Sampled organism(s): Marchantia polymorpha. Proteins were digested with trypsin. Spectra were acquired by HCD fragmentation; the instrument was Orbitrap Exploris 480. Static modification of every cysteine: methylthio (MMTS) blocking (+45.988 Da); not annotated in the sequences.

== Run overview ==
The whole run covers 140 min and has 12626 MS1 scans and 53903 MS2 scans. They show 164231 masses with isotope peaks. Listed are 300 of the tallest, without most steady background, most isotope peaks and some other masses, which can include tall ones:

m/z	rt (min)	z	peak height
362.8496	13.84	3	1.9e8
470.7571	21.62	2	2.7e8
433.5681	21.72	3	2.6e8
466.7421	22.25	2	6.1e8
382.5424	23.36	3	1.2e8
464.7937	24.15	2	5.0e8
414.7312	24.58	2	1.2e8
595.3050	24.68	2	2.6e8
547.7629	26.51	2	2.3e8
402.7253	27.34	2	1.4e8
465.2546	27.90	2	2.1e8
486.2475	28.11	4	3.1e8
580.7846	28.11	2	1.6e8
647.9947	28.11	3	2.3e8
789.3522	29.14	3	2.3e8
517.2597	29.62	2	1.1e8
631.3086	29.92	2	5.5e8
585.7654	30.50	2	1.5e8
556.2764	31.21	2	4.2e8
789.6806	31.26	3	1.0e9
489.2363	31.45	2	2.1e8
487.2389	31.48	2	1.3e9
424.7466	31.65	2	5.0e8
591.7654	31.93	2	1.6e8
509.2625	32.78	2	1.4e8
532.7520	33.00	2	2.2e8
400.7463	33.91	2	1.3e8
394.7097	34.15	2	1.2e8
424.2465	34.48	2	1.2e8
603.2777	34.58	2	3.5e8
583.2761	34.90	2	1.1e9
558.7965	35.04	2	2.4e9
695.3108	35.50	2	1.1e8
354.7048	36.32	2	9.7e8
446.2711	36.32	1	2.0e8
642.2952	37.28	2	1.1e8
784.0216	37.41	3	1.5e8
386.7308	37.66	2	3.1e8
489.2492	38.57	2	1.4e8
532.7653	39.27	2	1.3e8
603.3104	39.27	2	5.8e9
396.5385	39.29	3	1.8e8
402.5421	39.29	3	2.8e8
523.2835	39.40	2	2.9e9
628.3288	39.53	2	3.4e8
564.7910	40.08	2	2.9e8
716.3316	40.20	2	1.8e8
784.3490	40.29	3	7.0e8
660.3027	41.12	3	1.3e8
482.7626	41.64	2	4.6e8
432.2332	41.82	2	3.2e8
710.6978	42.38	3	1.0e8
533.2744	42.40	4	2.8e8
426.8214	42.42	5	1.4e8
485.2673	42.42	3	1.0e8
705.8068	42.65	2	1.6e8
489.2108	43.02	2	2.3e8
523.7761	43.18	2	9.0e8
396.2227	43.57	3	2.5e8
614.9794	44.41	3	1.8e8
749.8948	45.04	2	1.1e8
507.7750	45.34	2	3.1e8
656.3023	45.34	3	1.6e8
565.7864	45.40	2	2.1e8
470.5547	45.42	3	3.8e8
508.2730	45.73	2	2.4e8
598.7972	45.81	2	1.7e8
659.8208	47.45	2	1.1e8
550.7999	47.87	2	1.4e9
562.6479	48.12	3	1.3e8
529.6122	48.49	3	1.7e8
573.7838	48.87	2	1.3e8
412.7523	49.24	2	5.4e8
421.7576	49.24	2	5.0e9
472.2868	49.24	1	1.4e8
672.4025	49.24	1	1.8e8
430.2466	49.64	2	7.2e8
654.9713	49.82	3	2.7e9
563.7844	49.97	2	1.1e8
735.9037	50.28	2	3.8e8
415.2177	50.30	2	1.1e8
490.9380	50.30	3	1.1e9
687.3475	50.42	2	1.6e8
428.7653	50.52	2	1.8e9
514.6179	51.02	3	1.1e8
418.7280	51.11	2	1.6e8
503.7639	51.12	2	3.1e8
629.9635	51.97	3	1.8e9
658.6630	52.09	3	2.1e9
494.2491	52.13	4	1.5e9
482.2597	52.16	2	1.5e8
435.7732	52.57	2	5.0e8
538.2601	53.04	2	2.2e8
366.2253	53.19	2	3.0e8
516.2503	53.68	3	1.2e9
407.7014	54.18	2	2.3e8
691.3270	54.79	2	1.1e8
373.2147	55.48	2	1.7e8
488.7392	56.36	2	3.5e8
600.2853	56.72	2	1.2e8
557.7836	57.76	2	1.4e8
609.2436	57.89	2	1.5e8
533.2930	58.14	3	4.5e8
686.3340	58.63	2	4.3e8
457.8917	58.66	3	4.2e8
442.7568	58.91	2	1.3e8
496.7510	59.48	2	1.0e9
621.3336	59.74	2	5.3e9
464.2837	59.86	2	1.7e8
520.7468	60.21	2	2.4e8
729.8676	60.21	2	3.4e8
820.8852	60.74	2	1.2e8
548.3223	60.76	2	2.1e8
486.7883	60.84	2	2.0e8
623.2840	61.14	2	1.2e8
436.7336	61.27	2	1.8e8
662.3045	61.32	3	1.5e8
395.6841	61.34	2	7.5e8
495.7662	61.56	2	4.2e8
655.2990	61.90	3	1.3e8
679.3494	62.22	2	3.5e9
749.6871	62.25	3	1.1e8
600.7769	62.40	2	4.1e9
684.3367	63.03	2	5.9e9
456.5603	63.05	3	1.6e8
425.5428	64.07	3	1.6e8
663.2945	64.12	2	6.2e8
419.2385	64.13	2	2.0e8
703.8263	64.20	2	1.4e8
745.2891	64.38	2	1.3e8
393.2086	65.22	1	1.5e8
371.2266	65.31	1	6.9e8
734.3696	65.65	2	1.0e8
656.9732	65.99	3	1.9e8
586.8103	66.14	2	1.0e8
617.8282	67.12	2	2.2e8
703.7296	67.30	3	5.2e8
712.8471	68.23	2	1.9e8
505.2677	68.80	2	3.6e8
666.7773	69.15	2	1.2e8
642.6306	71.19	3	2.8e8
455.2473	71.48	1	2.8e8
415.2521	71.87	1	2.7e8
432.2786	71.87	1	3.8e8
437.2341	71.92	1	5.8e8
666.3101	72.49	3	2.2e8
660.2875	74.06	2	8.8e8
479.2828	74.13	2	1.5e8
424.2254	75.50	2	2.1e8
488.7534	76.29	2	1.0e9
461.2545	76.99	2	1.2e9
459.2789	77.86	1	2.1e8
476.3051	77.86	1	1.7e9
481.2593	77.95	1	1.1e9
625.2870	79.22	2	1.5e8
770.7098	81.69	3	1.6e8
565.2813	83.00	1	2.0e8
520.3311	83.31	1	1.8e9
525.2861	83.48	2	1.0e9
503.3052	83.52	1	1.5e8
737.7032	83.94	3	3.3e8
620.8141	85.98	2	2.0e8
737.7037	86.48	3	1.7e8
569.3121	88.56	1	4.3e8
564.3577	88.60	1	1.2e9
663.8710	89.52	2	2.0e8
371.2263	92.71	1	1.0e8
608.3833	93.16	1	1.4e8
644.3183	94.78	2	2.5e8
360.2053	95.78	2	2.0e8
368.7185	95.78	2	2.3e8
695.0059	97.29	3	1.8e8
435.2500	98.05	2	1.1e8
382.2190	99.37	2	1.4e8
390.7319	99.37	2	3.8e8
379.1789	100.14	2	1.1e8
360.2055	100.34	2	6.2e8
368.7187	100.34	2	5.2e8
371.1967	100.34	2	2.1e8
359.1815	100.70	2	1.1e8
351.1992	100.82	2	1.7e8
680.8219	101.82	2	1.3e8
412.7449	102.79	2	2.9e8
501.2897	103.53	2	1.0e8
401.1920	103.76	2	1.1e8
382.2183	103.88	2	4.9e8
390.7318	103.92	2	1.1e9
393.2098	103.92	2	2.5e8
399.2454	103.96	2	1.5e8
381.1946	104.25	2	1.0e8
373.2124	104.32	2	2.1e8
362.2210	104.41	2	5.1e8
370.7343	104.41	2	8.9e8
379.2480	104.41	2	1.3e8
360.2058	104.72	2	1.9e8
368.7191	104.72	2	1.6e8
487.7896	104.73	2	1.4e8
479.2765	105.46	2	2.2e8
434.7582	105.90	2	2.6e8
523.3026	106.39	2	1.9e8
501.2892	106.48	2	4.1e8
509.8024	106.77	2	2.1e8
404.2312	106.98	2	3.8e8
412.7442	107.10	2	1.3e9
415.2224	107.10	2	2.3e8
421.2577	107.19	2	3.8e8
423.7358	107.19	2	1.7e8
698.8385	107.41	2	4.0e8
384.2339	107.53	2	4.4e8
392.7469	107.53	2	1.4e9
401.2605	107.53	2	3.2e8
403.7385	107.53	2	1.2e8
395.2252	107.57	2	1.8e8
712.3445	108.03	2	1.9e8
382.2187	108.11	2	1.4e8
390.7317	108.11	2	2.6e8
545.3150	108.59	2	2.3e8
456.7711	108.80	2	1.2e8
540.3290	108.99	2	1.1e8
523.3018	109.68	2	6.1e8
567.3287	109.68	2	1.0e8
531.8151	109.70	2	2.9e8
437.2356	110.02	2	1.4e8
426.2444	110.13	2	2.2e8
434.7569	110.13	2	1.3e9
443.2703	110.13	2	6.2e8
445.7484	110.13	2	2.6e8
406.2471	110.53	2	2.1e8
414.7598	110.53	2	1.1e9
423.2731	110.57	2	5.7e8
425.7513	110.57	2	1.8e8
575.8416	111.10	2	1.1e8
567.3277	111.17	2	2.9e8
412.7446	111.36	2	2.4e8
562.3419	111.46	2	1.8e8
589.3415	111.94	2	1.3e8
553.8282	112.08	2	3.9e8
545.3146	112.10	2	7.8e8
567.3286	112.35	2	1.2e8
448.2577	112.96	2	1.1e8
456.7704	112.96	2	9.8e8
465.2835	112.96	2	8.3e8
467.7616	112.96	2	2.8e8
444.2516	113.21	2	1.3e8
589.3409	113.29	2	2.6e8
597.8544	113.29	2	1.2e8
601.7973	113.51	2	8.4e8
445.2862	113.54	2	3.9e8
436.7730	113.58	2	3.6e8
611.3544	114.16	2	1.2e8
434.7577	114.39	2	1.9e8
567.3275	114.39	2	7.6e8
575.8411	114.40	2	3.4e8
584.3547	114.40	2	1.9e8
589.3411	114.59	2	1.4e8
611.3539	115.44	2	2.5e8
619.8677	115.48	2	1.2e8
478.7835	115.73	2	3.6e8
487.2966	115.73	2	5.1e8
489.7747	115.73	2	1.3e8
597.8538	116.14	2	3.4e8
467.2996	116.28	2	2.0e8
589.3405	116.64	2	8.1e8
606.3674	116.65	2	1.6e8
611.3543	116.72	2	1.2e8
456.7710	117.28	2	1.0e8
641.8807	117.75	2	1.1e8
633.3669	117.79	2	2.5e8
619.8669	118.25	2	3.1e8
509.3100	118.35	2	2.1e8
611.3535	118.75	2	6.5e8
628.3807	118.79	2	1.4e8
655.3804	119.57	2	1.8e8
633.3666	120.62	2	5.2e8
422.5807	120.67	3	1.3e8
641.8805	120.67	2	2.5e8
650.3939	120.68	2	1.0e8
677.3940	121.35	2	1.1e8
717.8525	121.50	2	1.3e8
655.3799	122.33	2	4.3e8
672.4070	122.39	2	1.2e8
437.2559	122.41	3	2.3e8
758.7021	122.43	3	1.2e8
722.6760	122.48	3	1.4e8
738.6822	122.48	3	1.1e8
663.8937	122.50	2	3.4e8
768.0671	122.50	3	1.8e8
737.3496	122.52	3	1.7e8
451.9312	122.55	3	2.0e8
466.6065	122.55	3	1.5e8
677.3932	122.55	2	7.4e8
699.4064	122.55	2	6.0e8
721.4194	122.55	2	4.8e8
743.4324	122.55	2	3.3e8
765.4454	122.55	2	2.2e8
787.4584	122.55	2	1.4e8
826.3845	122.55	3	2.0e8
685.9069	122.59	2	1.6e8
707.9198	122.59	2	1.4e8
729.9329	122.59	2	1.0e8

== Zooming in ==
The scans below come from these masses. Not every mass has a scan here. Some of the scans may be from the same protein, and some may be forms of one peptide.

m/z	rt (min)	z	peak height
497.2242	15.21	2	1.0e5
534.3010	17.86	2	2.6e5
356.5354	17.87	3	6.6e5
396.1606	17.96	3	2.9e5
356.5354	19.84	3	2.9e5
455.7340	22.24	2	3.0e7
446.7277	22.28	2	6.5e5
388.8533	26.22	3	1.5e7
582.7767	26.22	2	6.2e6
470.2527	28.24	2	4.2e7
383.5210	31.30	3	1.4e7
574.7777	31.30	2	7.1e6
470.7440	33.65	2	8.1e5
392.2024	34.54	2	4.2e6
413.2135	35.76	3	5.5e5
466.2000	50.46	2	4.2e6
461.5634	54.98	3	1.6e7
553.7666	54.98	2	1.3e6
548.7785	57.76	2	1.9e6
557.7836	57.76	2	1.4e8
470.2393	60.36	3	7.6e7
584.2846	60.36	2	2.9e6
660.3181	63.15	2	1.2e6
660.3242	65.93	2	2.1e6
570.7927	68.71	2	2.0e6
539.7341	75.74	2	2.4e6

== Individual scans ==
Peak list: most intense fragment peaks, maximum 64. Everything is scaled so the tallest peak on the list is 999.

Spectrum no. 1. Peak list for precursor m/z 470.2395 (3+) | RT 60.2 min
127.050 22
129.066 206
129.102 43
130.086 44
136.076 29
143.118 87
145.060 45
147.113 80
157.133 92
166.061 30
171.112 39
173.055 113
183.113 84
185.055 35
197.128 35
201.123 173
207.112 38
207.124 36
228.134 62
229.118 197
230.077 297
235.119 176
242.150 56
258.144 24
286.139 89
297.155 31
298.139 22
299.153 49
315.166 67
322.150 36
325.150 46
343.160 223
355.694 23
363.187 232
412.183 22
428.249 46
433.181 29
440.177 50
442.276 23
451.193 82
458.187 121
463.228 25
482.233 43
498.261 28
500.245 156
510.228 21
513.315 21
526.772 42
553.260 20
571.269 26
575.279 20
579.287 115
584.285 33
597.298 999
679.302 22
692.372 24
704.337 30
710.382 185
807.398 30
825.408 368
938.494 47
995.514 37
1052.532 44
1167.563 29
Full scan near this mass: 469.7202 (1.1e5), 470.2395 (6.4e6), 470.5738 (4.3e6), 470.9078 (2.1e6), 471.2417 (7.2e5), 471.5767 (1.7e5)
Fragment ions: 597.298: y5, 825.408: y7, 230.077: int. DGG, 363.187: y3, 343.160: int. LDGG, 129.066: b2, 229.118: int. LD, 710.382: y6, 235.119: int. PH, 201.123: int. LD-CO, 500.245: y4, 579.287: y5-H2O, 173.055: int. DG, 286.139: int. LDG, 143.118: int. GL-CO, 451.193: int. PHSE, 147.113: y1, 228.134: int. GGL, 242.150: b3, 299.153: y5(2+), 938.494: y8, 145.060: int. DG-CO, 130.086: y1-NH3, 1052.532: y10, 482.233: y4-H2O, 129.102: y1-H2O, 526.772: y10(2+), 171.112: int. GL, 995.514: y9, 322.150: int. PHS, 207.124: int. PH-CO, 584.285: y11(2+), 807.398: y7-H2O, 1167.563: y11, 498.261: y9(2+), 463.228: int. DIPH, 258.144: y2-H2O, 692.372: y6-H2O, 355.694: y6(2+), 575.279: y11-H2O(2+)
Rank 1: GALDGGLDIPHSEK [99%]

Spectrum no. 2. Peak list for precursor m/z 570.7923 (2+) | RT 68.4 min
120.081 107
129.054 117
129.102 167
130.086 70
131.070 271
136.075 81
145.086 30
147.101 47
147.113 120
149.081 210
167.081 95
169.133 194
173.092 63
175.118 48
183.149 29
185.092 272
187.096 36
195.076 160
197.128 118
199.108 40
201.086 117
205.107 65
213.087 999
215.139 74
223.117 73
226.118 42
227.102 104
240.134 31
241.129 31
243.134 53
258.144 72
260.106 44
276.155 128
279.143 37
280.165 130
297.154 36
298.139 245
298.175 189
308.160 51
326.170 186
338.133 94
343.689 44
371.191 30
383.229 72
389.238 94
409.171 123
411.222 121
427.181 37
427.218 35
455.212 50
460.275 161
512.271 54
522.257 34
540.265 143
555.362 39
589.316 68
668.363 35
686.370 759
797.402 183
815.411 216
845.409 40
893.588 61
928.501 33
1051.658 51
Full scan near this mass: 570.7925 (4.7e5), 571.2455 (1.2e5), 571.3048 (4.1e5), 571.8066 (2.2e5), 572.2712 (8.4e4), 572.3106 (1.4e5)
Fragment ions: 213.087: b2, 686.370: y6, 185.092: a2, 298.139: int. PEA, 815.411: y7, 298.175: a3, 326.170: b3, 797.402: y7-H2O, 129.102: y1-H2O, 460.275: y4, 195.076: b2-H2O, 540.265: int. PEALE, 276.155: y2, 411.222: int. PEAL, 147.113: y1, 201.086: int. EA, 227.102: int. EP, 389.238: y3, 215.139: int. LE-CO, 258.144: y2-H2O, 130.086: y1-NH3, 589.316: y5, 173.092: int. EA-CO, 243.134: int. LE, 308.160: b3-H2O, 455.212: b4, 343.689: y6(2+), 199.108: int. EP-CO, 427.181: int. EPEA, 668.363: y6-H2O, 427.218: a4, 928.501: y8
Rank 1: [Delta:H(2)C(2)]-EGLEPEALEK [85%]

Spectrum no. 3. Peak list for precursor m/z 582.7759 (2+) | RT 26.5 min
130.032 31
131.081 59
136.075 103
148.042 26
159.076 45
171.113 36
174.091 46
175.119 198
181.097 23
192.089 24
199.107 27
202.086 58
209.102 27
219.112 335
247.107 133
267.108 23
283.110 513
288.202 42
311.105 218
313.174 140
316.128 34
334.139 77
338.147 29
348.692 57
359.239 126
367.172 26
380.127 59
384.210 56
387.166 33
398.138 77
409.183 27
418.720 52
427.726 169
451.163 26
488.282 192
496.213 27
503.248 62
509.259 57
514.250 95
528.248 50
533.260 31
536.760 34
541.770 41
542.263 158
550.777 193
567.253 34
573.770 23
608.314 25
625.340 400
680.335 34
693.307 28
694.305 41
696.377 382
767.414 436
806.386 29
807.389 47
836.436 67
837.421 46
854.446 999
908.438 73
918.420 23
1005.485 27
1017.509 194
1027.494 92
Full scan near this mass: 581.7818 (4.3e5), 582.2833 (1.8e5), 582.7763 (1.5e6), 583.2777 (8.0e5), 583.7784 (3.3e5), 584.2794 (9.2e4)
Fragment ions: 854.446: y8, 283.110: a2, 767.414: y7, 625.340: y5, 696.377: y6, 311.105: b2, 175.119: y1, 1017.509: y9, 550.777: parent-CH4SO(2+), 488.282: y4, 427.726: y8(2+), 313.174: y5(2+), 247.107: b2-CH4SO, 359.239: y3, 136.075: imm Y, 334.139: b3-CH4SO, 398.138: b3, 836.436: y8-H2O, 131.081: int. SA-CO, 380.127: b3-H2O, 509.259: y9(2+), 348.692: y6(2+), 384.210: y7(2+), 418.720: y8-H2O(2+), 837.421: y8-NH3, 159.076: int. SA, 288.202: y2, 338.147: int. AHE, 209.102: int. AH, 409.183: int. AAHE, 367.172: int. SAAH, 451.163: b4-H2O, 608.314: y5-NH3, 573.770: parent-H2O(2+), 267.108: int. HE
Rank 1: M[Oxidation]YSAAHEAIR [99%]

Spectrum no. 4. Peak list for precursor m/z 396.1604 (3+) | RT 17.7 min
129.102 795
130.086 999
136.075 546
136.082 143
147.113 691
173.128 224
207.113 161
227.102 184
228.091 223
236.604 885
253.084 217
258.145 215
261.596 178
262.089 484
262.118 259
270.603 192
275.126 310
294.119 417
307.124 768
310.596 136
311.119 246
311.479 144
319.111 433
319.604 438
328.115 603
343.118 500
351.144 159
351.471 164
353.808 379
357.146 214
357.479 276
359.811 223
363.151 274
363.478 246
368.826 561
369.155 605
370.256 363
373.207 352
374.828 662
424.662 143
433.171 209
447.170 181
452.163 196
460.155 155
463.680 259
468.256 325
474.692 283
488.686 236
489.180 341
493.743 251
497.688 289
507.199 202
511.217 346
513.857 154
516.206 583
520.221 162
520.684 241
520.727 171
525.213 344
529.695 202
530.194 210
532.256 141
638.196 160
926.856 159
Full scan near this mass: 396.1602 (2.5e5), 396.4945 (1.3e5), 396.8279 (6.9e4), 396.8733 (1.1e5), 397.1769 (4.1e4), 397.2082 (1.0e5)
Fragment ions: 130.086: y1-NH3, 129.102: y1-H2O, 147.113: y1, 374.828: parent-CH4SO(3+), 328.115: y5(2+), 343.118: b5(2+), 319.604: y5-NH3(2+), 319.111: y5-H2O(2+), 373.207: y3, 511.217: y8-H2O(2+), 468.256: b4-CH4SO, 463.680: y7(2+), 520.684: b8(2+), 258.145: y2-H2O, 520.727: y8(2+) isotope, 520.221: y8(2+), 638.196: y5-NH3, 532.256: b4
Rank 1: M[Oxidation]LRDDEPEK with a calcium ion in place of two protons (+37.947 Da) (unlocalised) [90%]

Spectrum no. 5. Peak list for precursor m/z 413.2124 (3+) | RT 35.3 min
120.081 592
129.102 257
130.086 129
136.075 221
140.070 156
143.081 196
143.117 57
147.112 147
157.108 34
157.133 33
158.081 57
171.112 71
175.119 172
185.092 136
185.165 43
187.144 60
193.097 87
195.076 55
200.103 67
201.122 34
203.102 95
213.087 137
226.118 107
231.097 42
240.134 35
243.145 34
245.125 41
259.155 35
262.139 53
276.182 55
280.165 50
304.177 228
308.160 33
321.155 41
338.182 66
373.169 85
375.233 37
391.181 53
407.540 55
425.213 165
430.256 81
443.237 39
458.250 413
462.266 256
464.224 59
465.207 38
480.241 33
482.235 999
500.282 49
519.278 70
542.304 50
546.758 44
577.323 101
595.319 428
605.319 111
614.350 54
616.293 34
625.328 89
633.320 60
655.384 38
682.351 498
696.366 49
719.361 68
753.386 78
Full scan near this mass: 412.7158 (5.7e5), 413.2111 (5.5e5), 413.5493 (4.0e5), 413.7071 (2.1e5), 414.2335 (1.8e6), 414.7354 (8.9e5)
Fragment ions: 120.081: imm F, 458.250: b4, 129.102: y1-H2O, 304.177: b2, 147.112: y1, 130.086: y1-NH3, 605.319: b5, 577.323: a5, 373.169: y3-H2O, 430.256: a4, 519.278: y4, 719.361: b6, 633.320: y5, 276.182: a2, 407.540: parent-NH3(3+), 391.181: y3, 262.139: y2, 616.293: y5-NH3, 480.241: b8-NH3(2+), 308.160: y5-H2O(2+)
Rank 1: RFPGFNKEDK [90%]
Probably co-isolated: ETLGSYR (2+), giving 175.119: y1, 231.097: b2, 338.182: y2, 425.213: y3, 482.235: y4, 595.319: y5, 696.366: y6

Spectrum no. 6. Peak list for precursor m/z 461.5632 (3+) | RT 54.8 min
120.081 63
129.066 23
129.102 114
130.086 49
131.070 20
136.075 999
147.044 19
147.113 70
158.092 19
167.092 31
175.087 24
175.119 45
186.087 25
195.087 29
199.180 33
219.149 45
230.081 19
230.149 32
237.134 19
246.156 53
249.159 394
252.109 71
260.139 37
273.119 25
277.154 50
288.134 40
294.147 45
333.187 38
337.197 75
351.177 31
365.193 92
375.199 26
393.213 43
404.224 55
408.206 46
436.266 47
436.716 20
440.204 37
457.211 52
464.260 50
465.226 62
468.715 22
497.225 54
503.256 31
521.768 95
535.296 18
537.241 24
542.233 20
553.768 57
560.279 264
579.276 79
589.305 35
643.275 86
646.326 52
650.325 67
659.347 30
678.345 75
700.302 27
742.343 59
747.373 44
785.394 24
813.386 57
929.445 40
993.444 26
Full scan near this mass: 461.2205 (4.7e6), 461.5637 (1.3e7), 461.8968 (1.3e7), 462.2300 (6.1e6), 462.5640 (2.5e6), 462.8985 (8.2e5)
Fragment ions: 136.075: imm Y, 249.159: a2, 129.102: y1-H2O, 521.768: y10-CH4SO(2+), 365.193: int. LGGH, 643.275: y5, 579.276: y5-CH4SO, 678.345: y6-CH4SO, 252.109: int. GGH, 147.113: y1, 465.226: y9-CH4SO(2+), 742.343: y6, 553.768: y10(2+), 497.225: y9(2+), 457.211: y3, 277.154: b2, 130.086: y1-NH3, 408.206: y7-CH4SO(2+), 294.147: y2, 393.213: y3-CH4SO, 929.445: y9-CH4SO, 440.204: y7(2+), 230.149: y2-CH4SO, 167.092: int. GH-CO, 351.177: int. GGHV, 195.087: int. GH, 993.444: y9, 468.715: y8(2+), 436.716: y8-CH4SO(2+), 237.134: int. HV
Rank 1: YILGGHVADYM[Oxidation]K [99%]

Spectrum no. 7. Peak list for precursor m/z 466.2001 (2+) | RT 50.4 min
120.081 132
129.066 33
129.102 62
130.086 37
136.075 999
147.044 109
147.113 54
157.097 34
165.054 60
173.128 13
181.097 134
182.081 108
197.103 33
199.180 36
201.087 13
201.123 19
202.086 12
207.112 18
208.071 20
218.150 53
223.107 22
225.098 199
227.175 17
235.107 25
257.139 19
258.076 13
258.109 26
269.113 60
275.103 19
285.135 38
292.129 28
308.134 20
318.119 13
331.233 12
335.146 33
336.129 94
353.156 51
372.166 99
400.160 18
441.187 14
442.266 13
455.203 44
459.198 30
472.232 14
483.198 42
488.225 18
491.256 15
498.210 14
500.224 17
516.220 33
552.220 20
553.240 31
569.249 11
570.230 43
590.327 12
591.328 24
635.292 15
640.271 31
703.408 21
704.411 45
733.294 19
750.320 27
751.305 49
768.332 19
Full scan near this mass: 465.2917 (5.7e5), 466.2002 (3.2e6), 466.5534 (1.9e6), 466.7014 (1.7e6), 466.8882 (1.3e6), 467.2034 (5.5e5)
Fragment ions: 136.075: imm Y, 225.098: int. SH, 120.081: imm F, 182.081: y1, 372.166: int. SHF, 269.113: y2, 353.156: int. QSH, 751.305: y6-NH3, 285.135: int. HF, 335.146: int. QSH-H2O, 197.103: int. SH-CO, 516.220: b4, 553.240: y4, 640.271: y5, 459.198: int. SHFS, 292.129: b2, 750.320: b6, 235.107: int. FS, 768.332: y6, 275.103: b2-NH3, 257.139: int. HF-CO, 733.294: b6-NH3, 207.112: int. FS-CO, 488.225: a4, 500.224: int. QSHF, 498.210: b4-H2O
Rank 1: YQSHFSY [99%]

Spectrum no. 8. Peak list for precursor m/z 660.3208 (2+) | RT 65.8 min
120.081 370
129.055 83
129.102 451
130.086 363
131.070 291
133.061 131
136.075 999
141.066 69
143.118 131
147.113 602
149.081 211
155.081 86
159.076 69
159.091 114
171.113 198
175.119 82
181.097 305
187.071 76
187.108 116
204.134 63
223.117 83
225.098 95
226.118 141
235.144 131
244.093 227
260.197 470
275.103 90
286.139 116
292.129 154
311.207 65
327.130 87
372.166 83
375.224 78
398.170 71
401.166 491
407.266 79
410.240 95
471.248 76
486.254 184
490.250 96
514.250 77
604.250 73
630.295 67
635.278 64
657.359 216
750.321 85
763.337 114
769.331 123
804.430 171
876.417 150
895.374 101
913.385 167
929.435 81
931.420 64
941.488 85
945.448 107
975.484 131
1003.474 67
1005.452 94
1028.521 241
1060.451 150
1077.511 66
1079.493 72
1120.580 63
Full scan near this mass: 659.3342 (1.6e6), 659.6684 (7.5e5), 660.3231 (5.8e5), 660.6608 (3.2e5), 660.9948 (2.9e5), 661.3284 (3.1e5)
Relative to scan 7, this peptide measures about 388.24 Da heavier. Recurring here: scan 7's b2 and b6. Shifted by that mass: that scan's y2 to 657.359 (y5 here), y4 to 941.488 (y7 here), y5 to 1028.521 (y8 here).
Fragment ions: 136.075: imm Y, 147.113: y1, 260.197: y2, 129.102: y1-H2O, 120.081: imm F, 130.086: y1-NH3, 1028.521: y8, 657.359: y5, 804.430: y6, 913.385: b7, 292.129: b2, 1060.451: b8, 895.374: b7-H2O, 225.098: int. SH, 275.103: b2-NH3, 750.321: b6, 941.488: y7, 372.166: int. SHF, 407.266: y3, 471.248: y7(2+), 398.170: int. FSY
Rank 1: YQSHFSYFIK [99%]

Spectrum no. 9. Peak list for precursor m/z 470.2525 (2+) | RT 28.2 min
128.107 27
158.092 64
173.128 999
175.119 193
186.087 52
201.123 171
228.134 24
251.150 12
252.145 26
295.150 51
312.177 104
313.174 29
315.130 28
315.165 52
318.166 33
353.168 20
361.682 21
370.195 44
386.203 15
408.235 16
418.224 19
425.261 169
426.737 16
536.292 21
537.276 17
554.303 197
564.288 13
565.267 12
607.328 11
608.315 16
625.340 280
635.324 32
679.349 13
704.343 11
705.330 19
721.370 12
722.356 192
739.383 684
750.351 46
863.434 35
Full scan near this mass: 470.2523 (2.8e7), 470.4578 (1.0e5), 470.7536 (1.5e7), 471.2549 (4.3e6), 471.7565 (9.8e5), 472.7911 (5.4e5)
Fragment ions: 173.128: a2, 739.383: y6, 625.340: y5, 554.303: y4, 175.119: y1, 722.356: y6-NH3, 201.123: b2, 425.261: y3, 312.177: y2, 158.092: y1-NH3, 315.165: b3, 186.087: int. NA, 295.150: y2-NH3, 370.195: y6(2+), 313.174: y5(2+), 315.130: int. NAE, 228.134: int. LN, 361.682: y6-NH3(2+), 536.292: y4-H2O, 418.224: y7-NH3(2+), 537.276: y4-NH3, 608.315: y5-NH3, 426.737: y7(2+), 408.235: y3-NH3, 386.203: b4, 721.370: y6-H2O, 251.150: int. IH, 607.328: y5-H2O
Rank 1: SLNAEIHR [99%]

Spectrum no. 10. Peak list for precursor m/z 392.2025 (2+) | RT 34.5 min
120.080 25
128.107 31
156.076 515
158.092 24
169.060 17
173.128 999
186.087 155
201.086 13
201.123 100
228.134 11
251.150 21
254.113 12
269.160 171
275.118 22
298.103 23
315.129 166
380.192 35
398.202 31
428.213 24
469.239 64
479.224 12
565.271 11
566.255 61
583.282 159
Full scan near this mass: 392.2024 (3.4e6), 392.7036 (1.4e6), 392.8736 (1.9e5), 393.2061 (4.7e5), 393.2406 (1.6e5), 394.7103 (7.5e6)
Relative to scan 9, the neutral mass is about 156.10 Da lighter. Shared peaks include that scan's b2. Shifted by that mass: scan 9's y2 to 156.076 (y1 here), y3 to 269.160 (y2 here), y4 to 398.202 (y3 here), y5 to 469.239 (y4 here), y6 to 583.282 (y5 here).
Fragment ions: 173.128: a2, 156.076: y1, 269.160: y2, 315.129: int. NAE, 583.282: y5, 186.087: int. NA, 201.123: b2, 469.239: y4, 566.255: y5-NH3, 380.192: y3-H2O, 398.202: y3, 428.213: int. LNAE, 158.092: int. NA-CO, 251.150: y2-H2O, 201.086: int. AE, 565.271: y5-H2O, 228.134: int. LN
Rank 1: SLNAEIH [99%]

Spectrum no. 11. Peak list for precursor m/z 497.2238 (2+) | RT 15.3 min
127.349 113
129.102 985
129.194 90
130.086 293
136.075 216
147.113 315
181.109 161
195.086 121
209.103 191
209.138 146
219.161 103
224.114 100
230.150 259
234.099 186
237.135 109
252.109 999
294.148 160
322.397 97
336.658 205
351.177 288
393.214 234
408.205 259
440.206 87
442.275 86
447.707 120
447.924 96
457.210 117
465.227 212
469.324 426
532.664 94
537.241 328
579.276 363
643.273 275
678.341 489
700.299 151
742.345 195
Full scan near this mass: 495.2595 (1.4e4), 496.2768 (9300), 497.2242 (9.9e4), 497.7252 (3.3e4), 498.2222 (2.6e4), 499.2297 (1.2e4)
Relative to scan 6, this peptide measures about 389.23 Da lighter. Shared peaks include that scan's y1, y2, y3, y5, y6 and y7(2+).
Fragment ions: 252.109: b3, 129.102: y1-H2O, 678.341: y6-CH4SO, 579.276: y5-CH4SO, 537.241: b6, 147.113: y1, 130.086: y1-NH3, 351.177: b4, 643.273: y5, 230.150: y2-CH4SO, 408.205: y7-CH4SO(2+), 393.214: y3-CH4SO, 136.075: imm Y, 465.227: parent-CH4SO(2+), 742.345: y6, 234.099: b3-H2O, 294.148: y2, 700.299: b7, 209.138: int. HV-CO, 195.086: int. GH, 457.210: y3, 237.135: int. HV, 224.114: a3, 440.206: y7(2+)
Rank 1: GGHVADYM[Oxidation]K [99%]

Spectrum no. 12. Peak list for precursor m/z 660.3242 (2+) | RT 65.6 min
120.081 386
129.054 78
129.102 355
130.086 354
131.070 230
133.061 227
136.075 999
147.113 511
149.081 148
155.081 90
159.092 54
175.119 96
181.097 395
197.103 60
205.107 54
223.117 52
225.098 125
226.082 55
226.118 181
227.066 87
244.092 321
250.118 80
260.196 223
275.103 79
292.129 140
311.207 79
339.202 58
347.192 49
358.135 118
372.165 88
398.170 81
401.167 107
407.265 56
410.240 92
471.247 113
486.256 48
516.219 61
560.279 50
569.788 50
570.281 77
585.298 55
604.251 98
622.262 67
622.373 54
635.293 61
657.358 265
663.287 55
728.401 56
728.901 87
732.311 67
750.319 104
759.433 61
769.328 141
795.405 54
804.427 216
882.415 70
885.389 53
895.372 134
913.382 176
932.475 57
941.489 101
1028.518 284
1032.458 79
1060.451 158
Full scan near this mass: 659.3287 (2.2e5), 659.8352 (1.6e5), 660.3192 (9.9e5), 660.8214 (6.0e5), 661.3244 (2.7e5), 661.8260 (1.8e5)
Same precursor as scan 8 and at about the same time. The peaks in common include that scan's y1, y2, y3, y5, y6, y7, y7(2+) and y8.
Fragment ions: 136.075: imm Y, 147.113: y1, 120.081: imm F, 129.102: y1-H2O, 130.086: y1-NH3, 1028.518: y8, 657.358: y5, 260.196: y2, 804.427: y6, 913.382: b7, 1060.451: b8, 292.129: b2, 895.372: b7-H2O, 225.098: int. SH, 471.247: y7(2+), 750.319: b6, 941.489: y7, 372.165: int. SHF, 398.170: int. FSY, 275.103: b2-NH3, 1032.458: a8, 570.281: y9-NH3(2+), 732.311: b6-H2O, 516.219: b4, 635.293: a5, 197.103: int. SH-CO, 407.265: y3, 663.287: b5, 885.389: a7, 569.788: y9-H2O(2+)
Rank 1: YQSHFSYFIK [99%]

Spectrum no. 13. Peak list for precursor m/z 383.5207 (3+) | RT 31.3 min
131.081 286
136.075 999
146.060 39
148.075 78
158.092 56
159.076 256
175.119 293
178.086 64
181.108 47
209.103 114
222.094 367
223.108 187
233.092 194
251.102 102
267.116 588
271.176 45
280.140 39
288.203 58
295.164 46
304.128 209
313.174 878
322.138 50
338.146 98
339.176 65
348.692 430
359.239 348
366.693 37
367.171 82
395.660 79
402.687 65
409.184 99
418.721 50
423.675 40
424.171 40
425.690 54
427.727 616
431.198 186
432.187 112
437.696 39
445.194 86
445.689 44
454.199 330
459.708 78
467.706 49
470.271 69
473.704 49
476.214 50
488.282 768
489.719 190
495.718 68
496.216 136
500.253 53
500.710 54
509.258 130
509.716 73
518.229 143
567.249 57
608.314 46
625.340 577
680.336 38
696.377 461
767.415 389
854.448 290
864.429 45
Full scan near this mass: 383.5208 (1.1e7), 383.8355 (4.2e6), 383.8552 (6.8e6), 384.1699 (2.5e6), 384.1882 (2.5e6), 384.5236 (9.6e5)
Compared with scan 3, the neutral mass is about 16.00 Da lighter. Shared peaks include that scan's y5, y5(2+), y6, y6(2+), y7, y8, y8(2+) and y9(2+).
Fragment ions: 136.075: imm Y, 313.174: y5(2+), 488.282: y4, 427.727: y8(2+), 267.116: a2, 625.340: y5, 696.377: y6, 348.692: y6(2+), 767.415: y7, 359.239: y3, 175.119: y1, 854.448: y8, 131.081: int. SA-CO, 159.076: int. SA, 233.092: int. YS-H2O, 223.108: int. YS-CO, 509.258: y9(2+), 209.103: int. AH, 251.102: int. YS, 409.184: int. AAHE, 338.146: int. AHE, 367.171: int. SAAH, 395.660: b7(2+), 470.271: y4-H2O, 288.203: y2, 158.092: y1-NH3, 500.253: y9-H2O(2+), 322.138: b6-H2O(2+), 418.721: y8-H2O(2+), 181.108: int. AH-CO, 608.314: y5-NH3, 271.176: y2-NH3, 280.140: int. AAH
Rank 1: MYSAAHEAIR [99%]

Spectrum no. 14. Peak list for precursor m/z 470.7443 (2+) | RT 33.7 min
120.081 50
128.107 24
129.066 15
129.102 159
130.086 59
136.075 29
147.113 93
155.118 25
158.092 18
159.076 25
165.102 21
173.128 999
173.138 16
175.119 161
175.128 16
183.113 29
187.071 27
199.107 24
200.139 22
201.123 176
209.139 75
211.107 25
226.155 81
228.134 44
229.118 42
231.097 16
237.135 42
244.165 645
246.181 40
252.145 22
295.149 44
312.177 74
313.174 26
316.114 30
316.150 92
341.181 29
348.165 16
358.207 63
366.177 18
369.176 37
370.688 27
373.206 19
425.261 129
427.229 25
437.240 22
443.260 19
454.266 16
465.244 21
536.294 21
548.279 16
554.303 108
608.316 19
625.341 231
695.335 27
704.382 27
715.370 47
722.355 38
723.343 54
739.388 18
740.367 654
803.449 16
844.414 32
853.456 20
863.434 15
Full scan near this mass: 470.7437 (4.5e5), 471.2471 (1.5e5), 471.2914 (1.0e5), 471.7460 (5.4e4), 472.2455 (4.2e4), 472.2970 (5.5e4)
Compared with scan 9, this peptide measures about 0.98 Da heavier. Shared peaks include that scan's b2, y1, y2, y3, y4, y5 and y5(2+). Shifted by that mass, divided by the ion's charge: that scan's b3 to 316.150, y6 to 740.367, y6(2+) to 370.688, y7(2+) to 427.229.
Fragment ions: 173.128: a2, 740.367: y6, 625.341: y5, 201.123: b2, 175.119: y1, 425.261: y3, 554.303: y4, 316.150: b3, 312.177: y2, 723.343: y6-NH3, 295.149: y2-NH3, 229.118: int. LN[Deamidated], 722.355: y6-H2O, 369.176: b4-H2O, 316.114: int. N[Deamidated]AE, 183.113: b2-H2O, 370.688: y6(2+), 187.071: int. N[Deamidated]A, 313.174: y5(2+), 427.229: y7(2+), 159.076: int. N[Deamidated]A-CO, 536.294: y4-H2O, 853.456: y7, 608.316: y5-NH3, 158.092: y1-NH3
Rank 1: SLN[Deamidated]AEIHR [99%]

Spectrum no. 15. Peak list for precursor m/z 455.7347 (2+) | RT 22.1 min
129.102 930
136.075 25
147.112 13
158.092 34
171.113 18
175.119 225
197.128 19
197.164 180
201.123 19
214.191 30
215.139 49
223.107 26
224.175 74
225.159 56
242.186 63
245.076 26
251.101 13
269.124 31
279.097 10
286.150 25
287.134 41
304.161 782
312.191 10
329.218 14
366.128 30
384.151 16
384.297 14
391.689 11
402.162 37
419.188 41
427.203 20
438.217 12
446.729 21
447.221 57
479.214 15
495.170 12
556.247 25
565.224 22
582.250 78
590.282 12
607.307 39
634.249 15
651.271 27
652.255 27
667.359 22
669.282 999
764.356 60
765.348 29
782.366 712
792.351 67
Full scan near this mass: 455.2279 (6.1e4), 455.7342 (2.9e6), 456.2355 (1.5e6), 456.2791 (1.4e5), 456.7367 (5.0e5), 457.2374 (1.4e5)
Fragment ions: 669.282: y5, 304.161: y2, 782.366: y6, 175.119: y1, 582.250: y4, 224.175: b2-H2O, 242.186: b2, 764.356: y6-H2O, 447.221: parent-NH3(2+), 225.159: b2-NH3, 287.134: y2-NH3, 419.188: y3, 607.307: b5, 402.162: y3-NH3, 158.092: y1-NH3, 366.128: int. SYD, 214.191: a2, 651.271: y5-H2O, 652.255: y5-NH3, 223.107: int. SY-CO, 245.076: int. DE, 286.150: y2-H2O, 136.075: imm Y, 565.224: y4-NH3, 446.729: parent-H2O(2+), 201.123: int. LS, 479.214: int. LSYD, 329.218: b3, 251.101: int. SY, 590.282: b5-NH3, 495.170: int. SYDE, 391.689: y6(2+), 279.097: int. YD, 312.191: b3-NH3
Rank 1: KLSYDER [99%]

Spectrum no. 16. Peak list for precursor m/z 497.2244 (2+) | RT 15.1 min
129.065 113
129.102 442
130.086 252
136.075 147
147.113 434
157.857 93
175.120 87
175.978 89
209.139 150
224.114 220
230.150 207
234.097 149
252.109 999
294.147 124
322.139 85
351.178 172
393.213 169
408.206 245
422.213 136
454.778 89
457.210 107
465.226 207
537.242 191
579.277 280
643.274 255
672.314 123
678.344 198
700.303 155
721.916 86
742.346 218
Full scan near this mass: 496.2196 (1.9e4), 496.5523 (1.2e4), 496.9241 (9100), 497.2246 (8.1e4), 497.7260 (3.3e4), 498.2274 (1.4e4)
Same precursor as scan 11 and at about the same time. Shared peaks include scan 11's b4, b6, b7, y1, y2, y3, y5 and y6.
Fragment ions: 252.109: b3, 129.102: y1-H2O, 147.113: y1, 579.277: y5-CH4SO, 643.274: y5, 130.086: y1-NH3, 224.114: a3, 742.346: y6, 230.150: y2-CH4SO, 465.226: parent-CH4SO(2+), 678.344: y6-CH4SO, 537.242: b6, 351.178: b4, 393.213: y3-CH4SO, 700.303: b7, 234.097: b3-H2O, 136.075: imm Y, 422.213: b5, 294.147: y2, 457.210: y3, 322.139: y5(2+)
Rank 1: GGHVADYM[Oxidation]K [99%]

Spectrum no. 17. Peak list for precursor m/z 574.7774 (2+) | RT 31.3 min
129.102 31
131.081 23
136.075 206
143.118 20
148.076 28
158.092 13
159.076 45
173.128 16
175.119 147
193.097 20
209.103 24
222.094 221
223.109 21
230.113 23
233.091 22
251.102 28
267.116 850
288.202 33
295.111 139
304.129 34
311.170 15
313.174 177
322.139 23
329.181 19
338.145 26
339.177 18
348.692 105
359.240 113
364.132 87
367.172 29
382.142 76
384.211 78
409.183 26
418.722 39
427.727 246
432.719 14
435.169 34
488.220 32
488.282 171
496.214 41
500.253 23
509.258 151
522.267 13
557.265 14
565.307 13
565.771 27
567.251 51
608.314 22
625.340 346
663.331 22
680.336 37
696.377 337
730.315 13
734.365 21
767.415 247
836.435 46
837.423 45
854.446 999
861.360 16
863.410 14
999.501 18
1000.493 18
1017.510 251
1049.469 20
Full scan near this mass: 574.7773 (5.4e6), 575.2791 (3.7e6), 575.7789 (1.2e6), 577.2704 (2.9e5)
Same neutral mass as scan 13, in a different charge state and at about the same time. Shared peaks include scan 13's y5, y5(2+), y6, y6(2+), y7, y8, y8(2+) and y9(2+).
Fragment ions: 854.446: y8, 267.116: a2, 625.340: y5, 696.377: y6, 1017.510: y9, 767.415: y7, 427.727: y8(2+), 136.075: imm Y, 313.174: y5(2+), 488.282: y4, 509.258: y9(2+), 175.119: y1, 295.111: b2, 359.240: y3, 348.692: y6(2+), 364.132: b3-H2O, 384.211: y7(2+), 382.142: b3, 836.435: y8-H2O, 159.076: int. SA, 837.423: y8-NH3, 418.722: y8-H2O(2+), 435.169: b4-H2O, 288.202: y2, 367.172: int. SAAH, 251.102: int. YS, 565.771: parent-H2O(2+), 409.183: int. AAHE, 338.145: int. AHE, 209.103: int. AH, 131.081: int. SA-CO, 500.253: y9-H2O(2+), 230.113: int. SAA, 322.139: b6-H2O(2+), 608.314: y5-NH3, 233.091: int. YS-H2O, 223.109: int. YS-CO, 999.501: y9-H2O, 861.360: b8, 158.092: y1-NH3
Rank 1: MYSAAHEAIR [99%]

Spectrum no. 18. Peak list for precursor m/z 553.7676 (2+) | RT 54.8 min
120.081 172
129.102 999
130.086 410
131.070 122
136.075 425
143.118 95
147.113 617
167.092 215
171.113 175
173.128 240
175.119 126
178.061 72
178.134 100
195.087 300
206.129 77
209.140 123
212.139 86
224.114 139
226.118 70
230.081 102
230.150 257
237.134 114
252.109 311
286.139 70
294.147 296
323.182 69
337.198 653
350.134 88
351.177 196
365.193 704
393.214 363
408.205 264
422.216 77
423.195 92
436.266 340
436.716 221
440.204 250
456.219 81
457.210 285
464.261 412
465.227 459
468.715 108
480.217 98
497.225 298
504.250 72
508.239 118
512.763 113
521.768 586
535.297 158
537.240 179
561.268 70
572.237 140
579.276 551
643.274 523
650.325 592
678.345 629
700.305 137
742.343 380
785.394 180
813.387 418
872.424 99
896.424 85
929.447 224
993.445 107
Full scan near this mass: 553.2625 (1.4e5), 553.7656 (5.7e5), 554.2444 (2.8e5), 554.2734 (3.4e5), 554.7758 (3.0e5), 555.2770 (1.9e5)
Relative to scan 16, this peptide measures about 113.09 Da heavier. The peaks in common include scan 16's y1, y2, y3, y5 and y6. Moved by the same mass: that scan's b3 to 365.193 (b4 here), b4 to 464.261 (b5 here), b5 to 535.297 (b6 here), b6 to 650.325 (b7 here), b7 to 813.387 (b8 here).
Fragment ions: 129.102: y1-H2O, 365.193: b4, 337.198: a4, 678.345: y6-CH4SO, 147.113: y1, 650.325: b7, 521.768: parent-CH4SO(2+), 579.276: y5-CH4SO, 643.274: y5, 465.227: y9-CH4SO(2+), 136.075: imm Y, 813.387: b8, 464.261: b5, 130.086: y1-NH3, 742.343: y6, 393.214: y3-CH4SO, 436.266: a5, 252.109: int. GGH, 497.225: y9(2+), 294.147: y2, 457.210: y3, 408.205: y7-CH4SO(2+), 230.150: y2-CH4SO, 440.204: y7(2+), 929.447: y9-CH4SO, 436.716: y8-CH4SO(2+), 351.177: int. GGHV, 785.394: a8, 171.113: b2, 535.297: b6, 572.237: y4, 508.239: y4-CH4SO, 468.715: y8(2+), 993.445: y9, 872.424: y8-CH4SO, 143.118: a2, 423.195: int. HVAD, 350.134: int. ADY, 896.424: b9-CH4SO, 286.139: int. VAD
Rank 1: LGGHVADYM[Oxidation]K [99%]

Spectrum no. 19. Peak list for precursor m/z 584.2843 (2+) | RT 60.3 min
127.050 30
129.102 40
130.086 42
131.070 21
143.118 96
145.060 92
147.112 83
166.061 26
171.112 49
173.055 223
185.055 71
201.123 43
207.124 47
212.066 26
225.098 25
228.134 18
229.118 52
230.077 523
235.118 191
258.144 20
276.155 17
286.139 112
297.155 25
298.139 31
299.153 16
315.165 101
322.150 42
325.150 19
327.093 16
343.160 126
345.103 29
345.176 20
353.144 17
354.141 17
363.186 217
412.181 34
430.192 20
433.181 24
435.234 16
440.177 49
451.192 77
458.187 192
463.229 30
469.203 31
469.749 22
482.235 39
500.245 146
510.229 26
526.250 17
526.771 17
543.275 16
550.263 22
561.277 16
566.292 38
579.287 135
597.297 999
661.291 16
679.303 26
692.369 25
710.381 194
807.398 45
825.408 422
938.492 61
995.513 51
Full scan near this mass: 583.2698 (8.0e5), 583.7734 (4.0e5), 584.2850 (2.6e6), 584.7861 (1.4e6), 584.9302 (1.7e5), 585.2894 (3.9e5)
Against scan 1, the neutral mass is about 241.14 Da lighter. The two peak together, so the shorter may have broken off the longer in the ion source. Shared peaks include scan 1's y4, y5, y5(2+), y6, y7, y8, y9 and y10(2+).
Fragment ions: 597.297: y5, 230.077: b3, 825.408: y7, 173.055: b2, 363.186: y3, 710.381: y6, 458.187: b5, 235.118: int. PH, 500.245: y4, 579.287: y5-H2O, 343.160: b4, 286.139: int. GLD, 315.165: a4, 143.118: int. GL-CO, 145.060: a2, 147.112: y1, 451.192: int. PHSE, 938.492: y8, 229.118: int. LD, 995.513: y9, 440.177: b5-H2O, 171.112: int. GL, 207.124: int. PH-CO, 807.398: y7-H2O, 201.123: int. LD-CO, 322.150: int. PHS, 130.086: y1-NH3, 129.102: y1-H2O, 482.235: y4-H2O, 463.229: int. DIPH, 212.066: b3-H2O, 225.098: int. HS, 692.369: y6-H2O, 469.749: y8(2+), 345.176: y3-H2O, 258.144: y2-H2O, 430.192: a5, 325.150: b4-H2O, 228.134: int. GGL, 276.155: y2, 354.141: int. HSE, 526.771: y10(2+), 435.234: int. IPHS, 299.153: y5(2+)
Rank 1: DGGLDIPHSEK [99%]

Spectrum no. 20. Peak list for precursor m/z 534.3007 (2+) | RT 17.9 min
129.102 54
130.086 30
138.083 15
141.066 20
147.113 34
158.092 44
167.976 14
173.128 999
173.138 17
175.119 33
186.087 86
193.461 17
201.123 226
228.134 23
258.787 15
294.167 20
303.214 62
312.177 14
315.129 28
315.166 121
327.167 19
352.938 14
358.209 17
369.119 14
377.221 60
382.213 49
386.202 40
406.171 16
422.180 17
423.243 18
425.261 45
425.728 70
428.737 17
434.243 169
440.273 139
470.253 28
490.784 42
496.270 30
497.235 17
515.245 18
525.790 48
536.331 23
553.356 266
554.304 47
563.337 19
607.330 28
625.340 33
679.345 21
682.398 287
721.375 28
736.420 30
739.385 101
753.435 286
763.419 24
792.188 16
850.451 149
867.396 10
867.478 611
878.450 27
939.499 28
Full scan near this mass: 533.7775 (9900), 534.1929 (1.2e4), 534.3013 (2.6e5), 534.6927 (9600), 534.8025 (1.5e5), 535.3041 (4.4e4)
Relative to scan 9, the neutral mass is about 128.10 Da heavier. Recurring here: scan 9's b2, b3 and b4. Moved by the same mass: scan 9's y1 to 303.214 (y2 here), y2 to 440.273 (y3 here), y3 to 553.356 (y4 here), y4 to 682.398 (y5 here), y5 to 753.435 (y6 here).
Fragment ions: 173.128: a2, 867.478: y7, 682.398: y5, 753.435: y6, 553.356: y4, 201.123: b2, 434.243: y7(2+), 850.451: y7-NH3, 440.273: y3, 315.166: b3, 186.087: int. NA, 425.728: y7-NH3(2+), 303.214: y2, 377.221: y6(2+), 129.102: y1-H2O, 525.790: parent-NH3(2+), 158.092: int. NA-CO, 490.784: y8(2+), 386.202: b4, 147.113: y1, 130.086: y1-NH3, 315.129: int. NAE, 228.134: int. LN, 536.331: y4-NH3, 294.167: int. HR, 423.243: y3-NH3, 515.245: b5, 497.235: b5-H2O, 358.209: a4
Rank 1: SLNAEIHRK [99%]

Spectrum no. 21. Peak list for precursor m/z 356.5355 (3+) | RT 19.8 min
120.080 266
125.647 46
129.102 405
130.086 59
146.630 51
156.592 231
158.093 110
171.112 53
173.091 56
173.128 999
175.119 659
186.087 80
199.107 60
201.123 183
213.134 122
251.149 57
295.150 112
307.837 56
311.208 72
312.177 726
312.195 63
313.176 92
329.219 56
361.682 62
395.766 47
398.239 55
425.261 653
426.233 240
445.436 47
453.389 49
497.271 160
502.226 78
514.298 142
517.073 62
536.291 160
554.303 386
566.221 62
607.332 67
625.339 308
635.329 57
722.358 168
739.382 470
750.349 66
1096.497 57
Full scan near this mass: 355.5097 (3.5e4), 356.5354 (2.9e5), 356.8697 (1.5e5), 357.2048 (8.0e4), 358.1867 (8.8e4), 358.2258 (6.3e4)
Compared with scan 9, the neutral mass is about 128.09 Da heavier. Recurring here: that scan's y1, y2, y3, y4, y5, y5(2+) and y6. Moved by the same mass: that scan's b2 to 329.219 (b3 here), b4 to 514.298 (b5 here).
Fragment ions: 173.128: int. SL-CO, 312.177: y2, 175.119: y1, 425.261: y3, 739.382: y6, 554.303: y4, 625.339: y5, 426.233: b4-NH3, 156.592: y2(2+), 201.123: int. SL, 722.358: y6-NH3, 497.271: b5-NH3, 536.291: y4-H2O, 514.298: b5, 213.134: y3(2+), 295.150: y2-NH3, 158.093: y1-NH3, 313.176: y5(2+), 186.087: int. NA, 311.208: b3-H2O, 607.332: y5-H2O, 312.195: b3-NH3, 361.682: y6-NH3(2+), 199.107: b2-NH3, 251.149: int. IH, 329.219: b3
Rank 1: KSLNAEIHR [99%]

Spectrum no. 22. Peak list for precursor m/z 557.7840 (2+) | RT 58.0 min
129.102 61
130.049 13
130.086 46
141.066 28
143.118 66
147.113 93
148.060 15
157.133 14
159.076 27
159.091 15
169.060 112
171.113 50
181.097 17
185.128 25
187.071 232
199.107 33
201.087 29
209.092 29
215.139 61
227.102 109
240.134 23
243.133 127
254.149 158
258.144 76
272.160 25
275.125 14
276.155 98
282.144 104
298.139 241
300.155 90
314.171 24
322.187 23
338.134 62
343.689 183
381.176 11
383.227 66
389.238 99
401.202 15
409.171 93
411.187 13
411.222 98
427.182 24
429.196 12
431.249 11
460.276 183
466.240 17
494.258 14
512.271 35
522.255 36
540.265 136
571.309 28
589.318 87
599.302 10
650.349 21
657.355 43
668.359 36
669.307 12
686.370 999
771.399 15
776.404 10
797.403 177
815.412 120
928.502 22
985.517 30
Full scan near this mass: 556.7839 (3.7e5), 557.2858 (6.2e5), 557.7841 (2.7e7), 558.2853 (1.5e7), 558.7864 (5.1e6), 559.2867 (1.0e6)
Relative to scan 2, this peptide measures about 26.02 Da lighter. Shared peaks include scan 2's y2, y3, y4, y5, y6, y6(2+), y7 and y8. Shifted by that mass: scan 2's b2 to 187.071, b3 to 300.155, b4 to 429.196.
Fragment ions: 686.370: y6, 298.139: int. PEA, 187.071: b2, 460.276: y4, 343.689: y6(2+), 797.403: y7-H2O, 540.265: int. PEALE, 243.133: int. LE, 815.412: y7, 169.060: b2-H2O, 227.102: int. EP, 282.144: b3-H2O, 389.238: y3, 411.222: int. PEAL, 276.155: y2, 147.113: y1, 300.155: b3, 589.318: y5, 258.144: y2-H2O, 143.118: int. GL-CO, 129.102: y1-H2O, 215.139: int. LE-CO, 171.113: int. GL, 130.086: y1-NH3, 668.359: y6-H2O, 199.107: int. EP-CO, 985.517: y9, 209.092: int. EP-H2O, 201.087: int. EA, 571.309: y5-H2O, 159.076: a2, 185.128: int. AL, 272.160: a3, 427.182: int. EPEA, 314.171: int. EAL, 928.502: y8, 401.202: a4, 157.133: int. AL-CO, 411.187: b4-H2O, 429.196: b4
Rank 1: EGLEPEALEK [99%]

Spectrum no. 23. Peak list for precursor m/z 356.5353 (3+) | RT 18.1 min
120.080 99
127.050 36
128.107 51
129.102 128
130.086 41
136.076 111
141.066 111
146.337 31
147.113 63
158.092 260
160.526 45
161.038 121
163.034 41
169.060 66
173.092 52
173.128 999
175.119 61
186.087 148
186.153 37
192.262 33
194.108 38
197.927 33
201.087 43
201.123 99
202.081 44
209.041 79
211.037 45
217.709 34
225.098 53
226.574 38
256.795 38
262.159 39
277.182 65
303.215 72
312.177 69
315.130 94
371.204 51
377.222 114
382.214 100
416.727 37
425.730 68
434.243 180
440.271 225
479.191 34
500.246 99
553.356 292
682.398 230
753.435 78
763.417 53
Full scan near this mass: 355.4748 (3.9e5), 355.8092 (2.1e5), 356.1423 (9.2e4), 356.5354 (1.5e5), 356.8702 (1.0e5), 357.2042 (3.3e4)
The same neutral mass as scan 20, at another charge and at about the same time. Shared peaks include scan 20's y1, y2, y3, y4, y5, y6, y6(2+) and y7(2+).
Fragment ions: 173.128: a2, 553.356: y4, 158.092: int. NA-CO, 682.398: y5, 440.271: y3, 434.243: y7(2+), 186.087: int. NA, 129.102: y1-H2O, 377.222: y6(2+), 201.123: b2, 315.130: int. NAE, 753.435: y6, 303.215: y2, 425.730: y7-NH3(2+), 277.182: y4(2+), 147.113: y1, 173.092: int. AE-CO, 201.087: int. AE, 130.086: y1-NH3
Rank 1: SLNAEIHRK [99%]

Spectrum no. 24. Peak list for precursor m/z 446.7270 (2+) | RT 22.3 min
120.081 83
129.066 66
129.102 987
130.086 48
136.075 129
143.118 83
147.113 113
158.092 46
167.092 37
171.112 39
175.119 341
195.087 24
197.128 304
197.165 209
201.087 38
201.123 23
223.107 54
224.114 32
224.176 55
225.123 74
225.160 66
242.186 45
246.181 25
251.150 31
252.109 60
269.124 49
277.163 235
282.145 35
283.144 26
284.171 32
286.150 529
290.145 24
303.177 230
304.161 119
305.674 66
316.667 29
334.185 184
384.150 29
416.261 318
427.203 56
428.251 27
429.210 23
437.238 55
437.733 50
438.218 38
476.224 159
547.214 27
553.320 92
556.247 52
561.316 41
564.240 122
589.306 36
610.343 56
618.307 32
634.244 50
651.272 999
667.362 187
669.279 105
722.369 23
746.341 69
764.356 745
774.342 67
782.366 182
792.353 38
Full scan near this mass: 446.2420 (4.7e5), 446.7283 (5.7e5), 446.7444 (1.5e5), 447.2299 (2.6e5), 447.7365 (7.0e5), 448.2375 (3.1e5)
Relative to scan 15, the neutral mass is about 18.02 Da lighter. The peaks in common include scan 15's b2 and y1. Shifted by that mass: scan 15's y2 to 286.150, y4 to 564.240, y5 to 651.272, y6 to 764.356.
Fragment ions: 651.272: y5, 764.356: y6, 286.150: y2, 175.119: y1, 136.075: imm Y, 564.240: y4, 304.161: b5(2+), 746.341: y6-H2O, 225.160: b2-NH3, 224.176: b2-H2O, 634.244: y5-NH3, 269.124: y2-NH3, 158.092: y1-NH3, 242.186: b2, 438.218: parent-NH3(2+), 384.150: y3-NH3, 547.214: y4-NH3, 201.123: int. LS
Rank 1: KLSYDE[Dehydrated]R [85%]

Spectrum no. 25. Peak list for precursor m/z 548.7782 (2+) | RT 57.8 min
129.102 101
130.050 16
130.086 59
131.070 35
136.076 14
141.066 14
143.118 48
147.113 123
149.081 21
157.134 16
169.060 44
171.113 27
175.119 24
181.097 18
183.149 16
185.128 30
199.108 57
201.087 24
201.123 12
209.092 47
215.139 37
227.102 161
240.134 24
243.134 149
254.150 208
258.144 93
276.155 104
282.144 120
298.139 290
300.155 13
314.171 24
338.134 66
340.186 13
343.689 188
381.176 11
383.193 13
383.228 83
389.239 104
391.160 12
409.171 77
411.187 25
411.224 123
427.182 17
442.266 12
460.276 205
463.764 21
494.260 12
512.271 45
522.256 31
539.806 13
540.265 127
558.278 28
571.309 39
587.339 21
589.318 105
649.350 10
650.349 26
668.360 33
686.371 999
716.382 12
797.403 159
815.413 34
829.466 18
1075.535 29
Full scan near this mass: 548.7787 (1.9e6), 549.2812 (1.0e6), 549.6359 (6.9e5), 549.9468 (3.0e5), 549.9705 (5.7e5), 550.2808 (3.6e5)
Compared with scan 22, the neutral mass is about 18.01 Da lighter. The peaks in common include scan 22's b3, y1, y2, y3, y4, y5, y6 and y6(2+). Shifted by that mass: scan 22's b4 to 411.187, y7 to 797.403.
Fragment ions: 686.371: y6, 298.139: int. PEA, 460.276: y4, 343.689: y6(2+), 227.102: int. PE, 797.403: y7, 243.134: int. LE, 540.265: parent-NH3(2+), 147.113: y1, 411.224: int. PEAL, 282.144: b3-H2O, 589.318: y5, 276.155: y2, 389.239: y3, 129.102: y1-H2O, 258.144: y2-H2O, 409.171: int. E[Dehydrated]PEA, 338.134: int. E[Dehydrated]PE, 130.086: y1-NH3, 199.108: int. PE-CO, 143.118: int. GL-CO, 209.092: int. E[Dehydrated]P, 169.060: b2-H2O, 571.309: y5-H2O, 215.139: int. LE-CO, 668.360: y6-H2O, 185.128: int. AL, 171.113: int. GL, 411.187: b4, 201.087: int. EA, 314.171: int. EAL, 181.097: int. E[Dehydrated]P-CO, 157.134: int. AL-CO, 383.193: a4, 300.155: b3, 442.266: y4-H2O
Rank 1: EGLE[Dehydrated]PEALEK [70%]; else E[Dehydrated]GLEPEALEK [20%]
The site of the modification is ambiguous.

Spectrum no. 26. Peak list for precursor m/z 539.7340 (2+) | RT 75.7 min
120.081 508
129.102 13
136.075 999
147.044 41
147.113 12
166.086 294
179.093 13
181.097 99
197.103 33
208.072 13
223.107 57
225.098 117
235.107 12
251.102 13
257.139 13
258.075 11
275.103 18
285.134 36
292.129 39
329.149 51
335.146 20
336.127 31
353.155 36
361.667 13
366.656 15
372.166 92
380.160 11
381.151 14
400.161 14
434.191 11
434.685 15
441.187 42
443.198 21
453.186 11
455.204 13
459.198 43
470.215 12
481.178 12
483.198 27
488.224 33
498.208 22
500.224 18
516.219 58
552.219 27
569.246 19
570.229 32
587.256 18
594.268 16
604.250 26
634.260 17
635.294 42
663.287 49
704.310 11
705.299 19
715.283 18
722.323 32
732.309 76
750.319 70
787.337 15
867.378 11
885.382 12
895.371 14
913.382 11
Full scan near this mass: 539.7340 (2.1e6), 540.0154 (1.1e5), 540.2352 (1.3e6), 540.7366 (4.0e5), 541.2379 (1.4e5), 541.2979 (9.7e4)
Against scan 7, the neutral mass is about 147.07 Da heavier. The peaks in common include that scan's b2, b4 and b6. Moved by the same mass: scan 7's y1 to 329.149 (y2 here), y5 to 787.337 (y6 here).
Fragment ions: 136.075: imm Y, 120.081: imm F, 166.086: y1, 225.098: int. SH, 372.166: int. SHF, 732.309: b6-H2O, 750.319: b6, 516.219: b4, 223.107: int. SY-CO, 329.149: y2, 663.287: b5, 459.198: int. SHFS, 635.294: a5, 292.129: b2, 285.134: int. HF, 353.155: int. QSH, 197.103: int. SH-CO, 488.224: a4, 722.323: a6, 498.208: b4-H2O, 335.146: int. QSH-H2O, 500.224: int. QSHF, 275.103: b2-NH3, 787.337: y6, 366.656: b6-H2O(2+), 895.371: b7-H2O, 251.102: int. SY, 257.139: int. HF-CO, 885.382: a7, 235.107: int. FS, 913.382: b7
Rank 1: YQSHFSYF [95%]

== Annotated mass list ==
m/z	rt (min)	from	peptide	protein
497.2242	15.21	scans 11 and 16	GGHVADYM[Oxidation]K	Large ribosomal subunit protein uL18 C-terminal eukaryotes domain-containing protein (A0A176VBC0)
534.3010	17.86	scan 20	SLNAEIHRK	Large ribosomal subunit protein uL18 C-terminal eukaryotes domain-containing protein (A0A176VBC0)
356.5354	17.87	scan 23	SLNAEIHRK	Large ribosomal subunit protein uL18 C-terminal eukaryotes domain-containing protein (A0A176VBC0)
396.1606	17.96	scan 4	M[Oxidation]LRDDEPEK and a calcium ion in place of two protons (+37.947 Da), position not fixed by the fragments	Large ribosomal subunit protein uL18 C-terminal eukaryotes domain-containing protein (A0A176VBC0)
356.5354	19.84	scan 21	KSLNAEIHR	Large ribosomal subunit protein uL18 C-terminal eukaryotes domain-containing protein (A0A176VBC0)
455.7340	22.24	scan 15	KLSYDER	Large ribosomal subunit protein uL18 C-terminal eukaryotes domain-containing protein (A0A176VBC0)
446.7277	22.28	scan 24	KLSYDE[Dehydrated]R	Large ribosomal subunit protein uL18 C-terminal eukaryotes domain-containing protein (A0A176VBC0)
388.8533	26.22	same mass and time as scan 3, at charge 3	M[Oxidation]YSAAHEAIR	Large ribosomal subunit protein uL18 C-terminal eukaryotes domain-containing protein (A0A176VBC0)
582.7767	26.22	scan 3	M[Oxidation]YSAAHEAIR	Large ribosomal subunit protein uL18 C-terminal eukaryotes domain-containing protein (A0A176VBC0)
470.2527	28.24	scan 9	SLNAEIHR	Large ribosomal subunit protein uL18 C-terminal eukaryotes domain-containing protein (A0A176VBC0)
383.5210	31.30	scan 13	MYSAAHEAIR	Large ribosomal subunit protein uL18 C-terminal eukaryotes domain-containing protein (A0A176VBC0)
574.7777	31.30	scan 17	MYSAAHEAIR	Large ribosomal subunit protein uL18 C-terminal eukaryotes domain-containing protein (A0A176VBC0)
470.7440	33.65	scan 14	SLN[Deamidated]AEIHR	Large ribosomal subunit protein uL18 C-terminal eukaryotes domain-containing protein (A0A176VBC0)
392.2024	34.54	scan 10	SLNAEIH	Large ribosomal subunit protein uL18 C-terminal eukaryotes domain-containing protein (A0A176VBC0)
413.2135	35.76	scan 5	RFPGFNKEDK	Large ribosomal subunit protein uL18 C-terminal eukaryotes domain-containing protein (A0A176VBC0)
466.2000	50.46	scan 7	YQSHFSY	Large ribosomal subunit protein uL18 C-terminal eukaryotes domain-containing protein (A0A176VBC0)
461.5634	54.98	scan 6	YILGGHVADYM[Oxidation]K	Large ribosomal subunit protein uL18 C-terminal eukaryotes domain-containing protein (A0A176VBC0)
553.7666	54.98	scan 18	LGGHVADYM[Oxidation]K	Large ribosomal subunit protein uL18 C-terminal eukaryotes domain-containing protein (A0A176VBC0)
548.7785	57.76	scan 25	EGLE[Dehydrated]PEALEK (site uncertain)	Large ribosomal subunit protein uL18 C-terminal eukaryotes domain-containing protein (A0A176VBC0)
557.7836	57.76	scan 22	EGLEPEALEK	Large ribosomal subunit protein uL18 C-terminal eukaryotes domain-containing protein (A0A176VBC0)
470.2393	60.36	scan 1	GALDGGLDIPHSEK	Large ribosomal subunit protein uL18 C-terminal eukaryotes domain-containing protein (A0A176VBC0)
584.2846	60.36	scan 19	DGGLDIPHSEK	Large ribosomal subunit protein uL18 C-terminal eukaryotes domain-containing protein (A0A176VBC0)
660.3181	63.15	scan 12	YQSHFSYFIK	Large ribosomal subunit protein uL18 C-terminal eukaryotes domain-containing protein (A0A176VBC0)
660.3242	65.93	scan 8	YQSHFSYFIK	Large ribosomal subunit protein uL18 C-terminal eukaryotes domain-containing protein (A0A176VBC0)
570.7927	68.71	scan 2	[Delta:H(2)C(2)]-EGLEPEALEK	Large ribosomal subunit protein uL18 C-terminal eukaryotes domain-containing protein (A0A176VBC0)
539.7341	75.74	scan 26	YQSHFSYF	Large ribosomal subunit protein uL18 C-terminal eukaryotes domain-containing protein (A0A176VBC0)

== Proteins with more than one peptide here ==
- Scans 1, 2, 3, 4, 5, 6, 7, 8, 9, 10, 11, 12, 13, 14, 15, 16, 17, 18, 19, 20, 21, 22, 23, 24, 25 and 26: 17 peptides of Large ribosomal subunit protein uL18 C-terminal eukaryotes domain-containing protein (AXG93_406s1560, A0A176VBC0). These scans cover residues 188-271 and 294-300 of its 318 residues.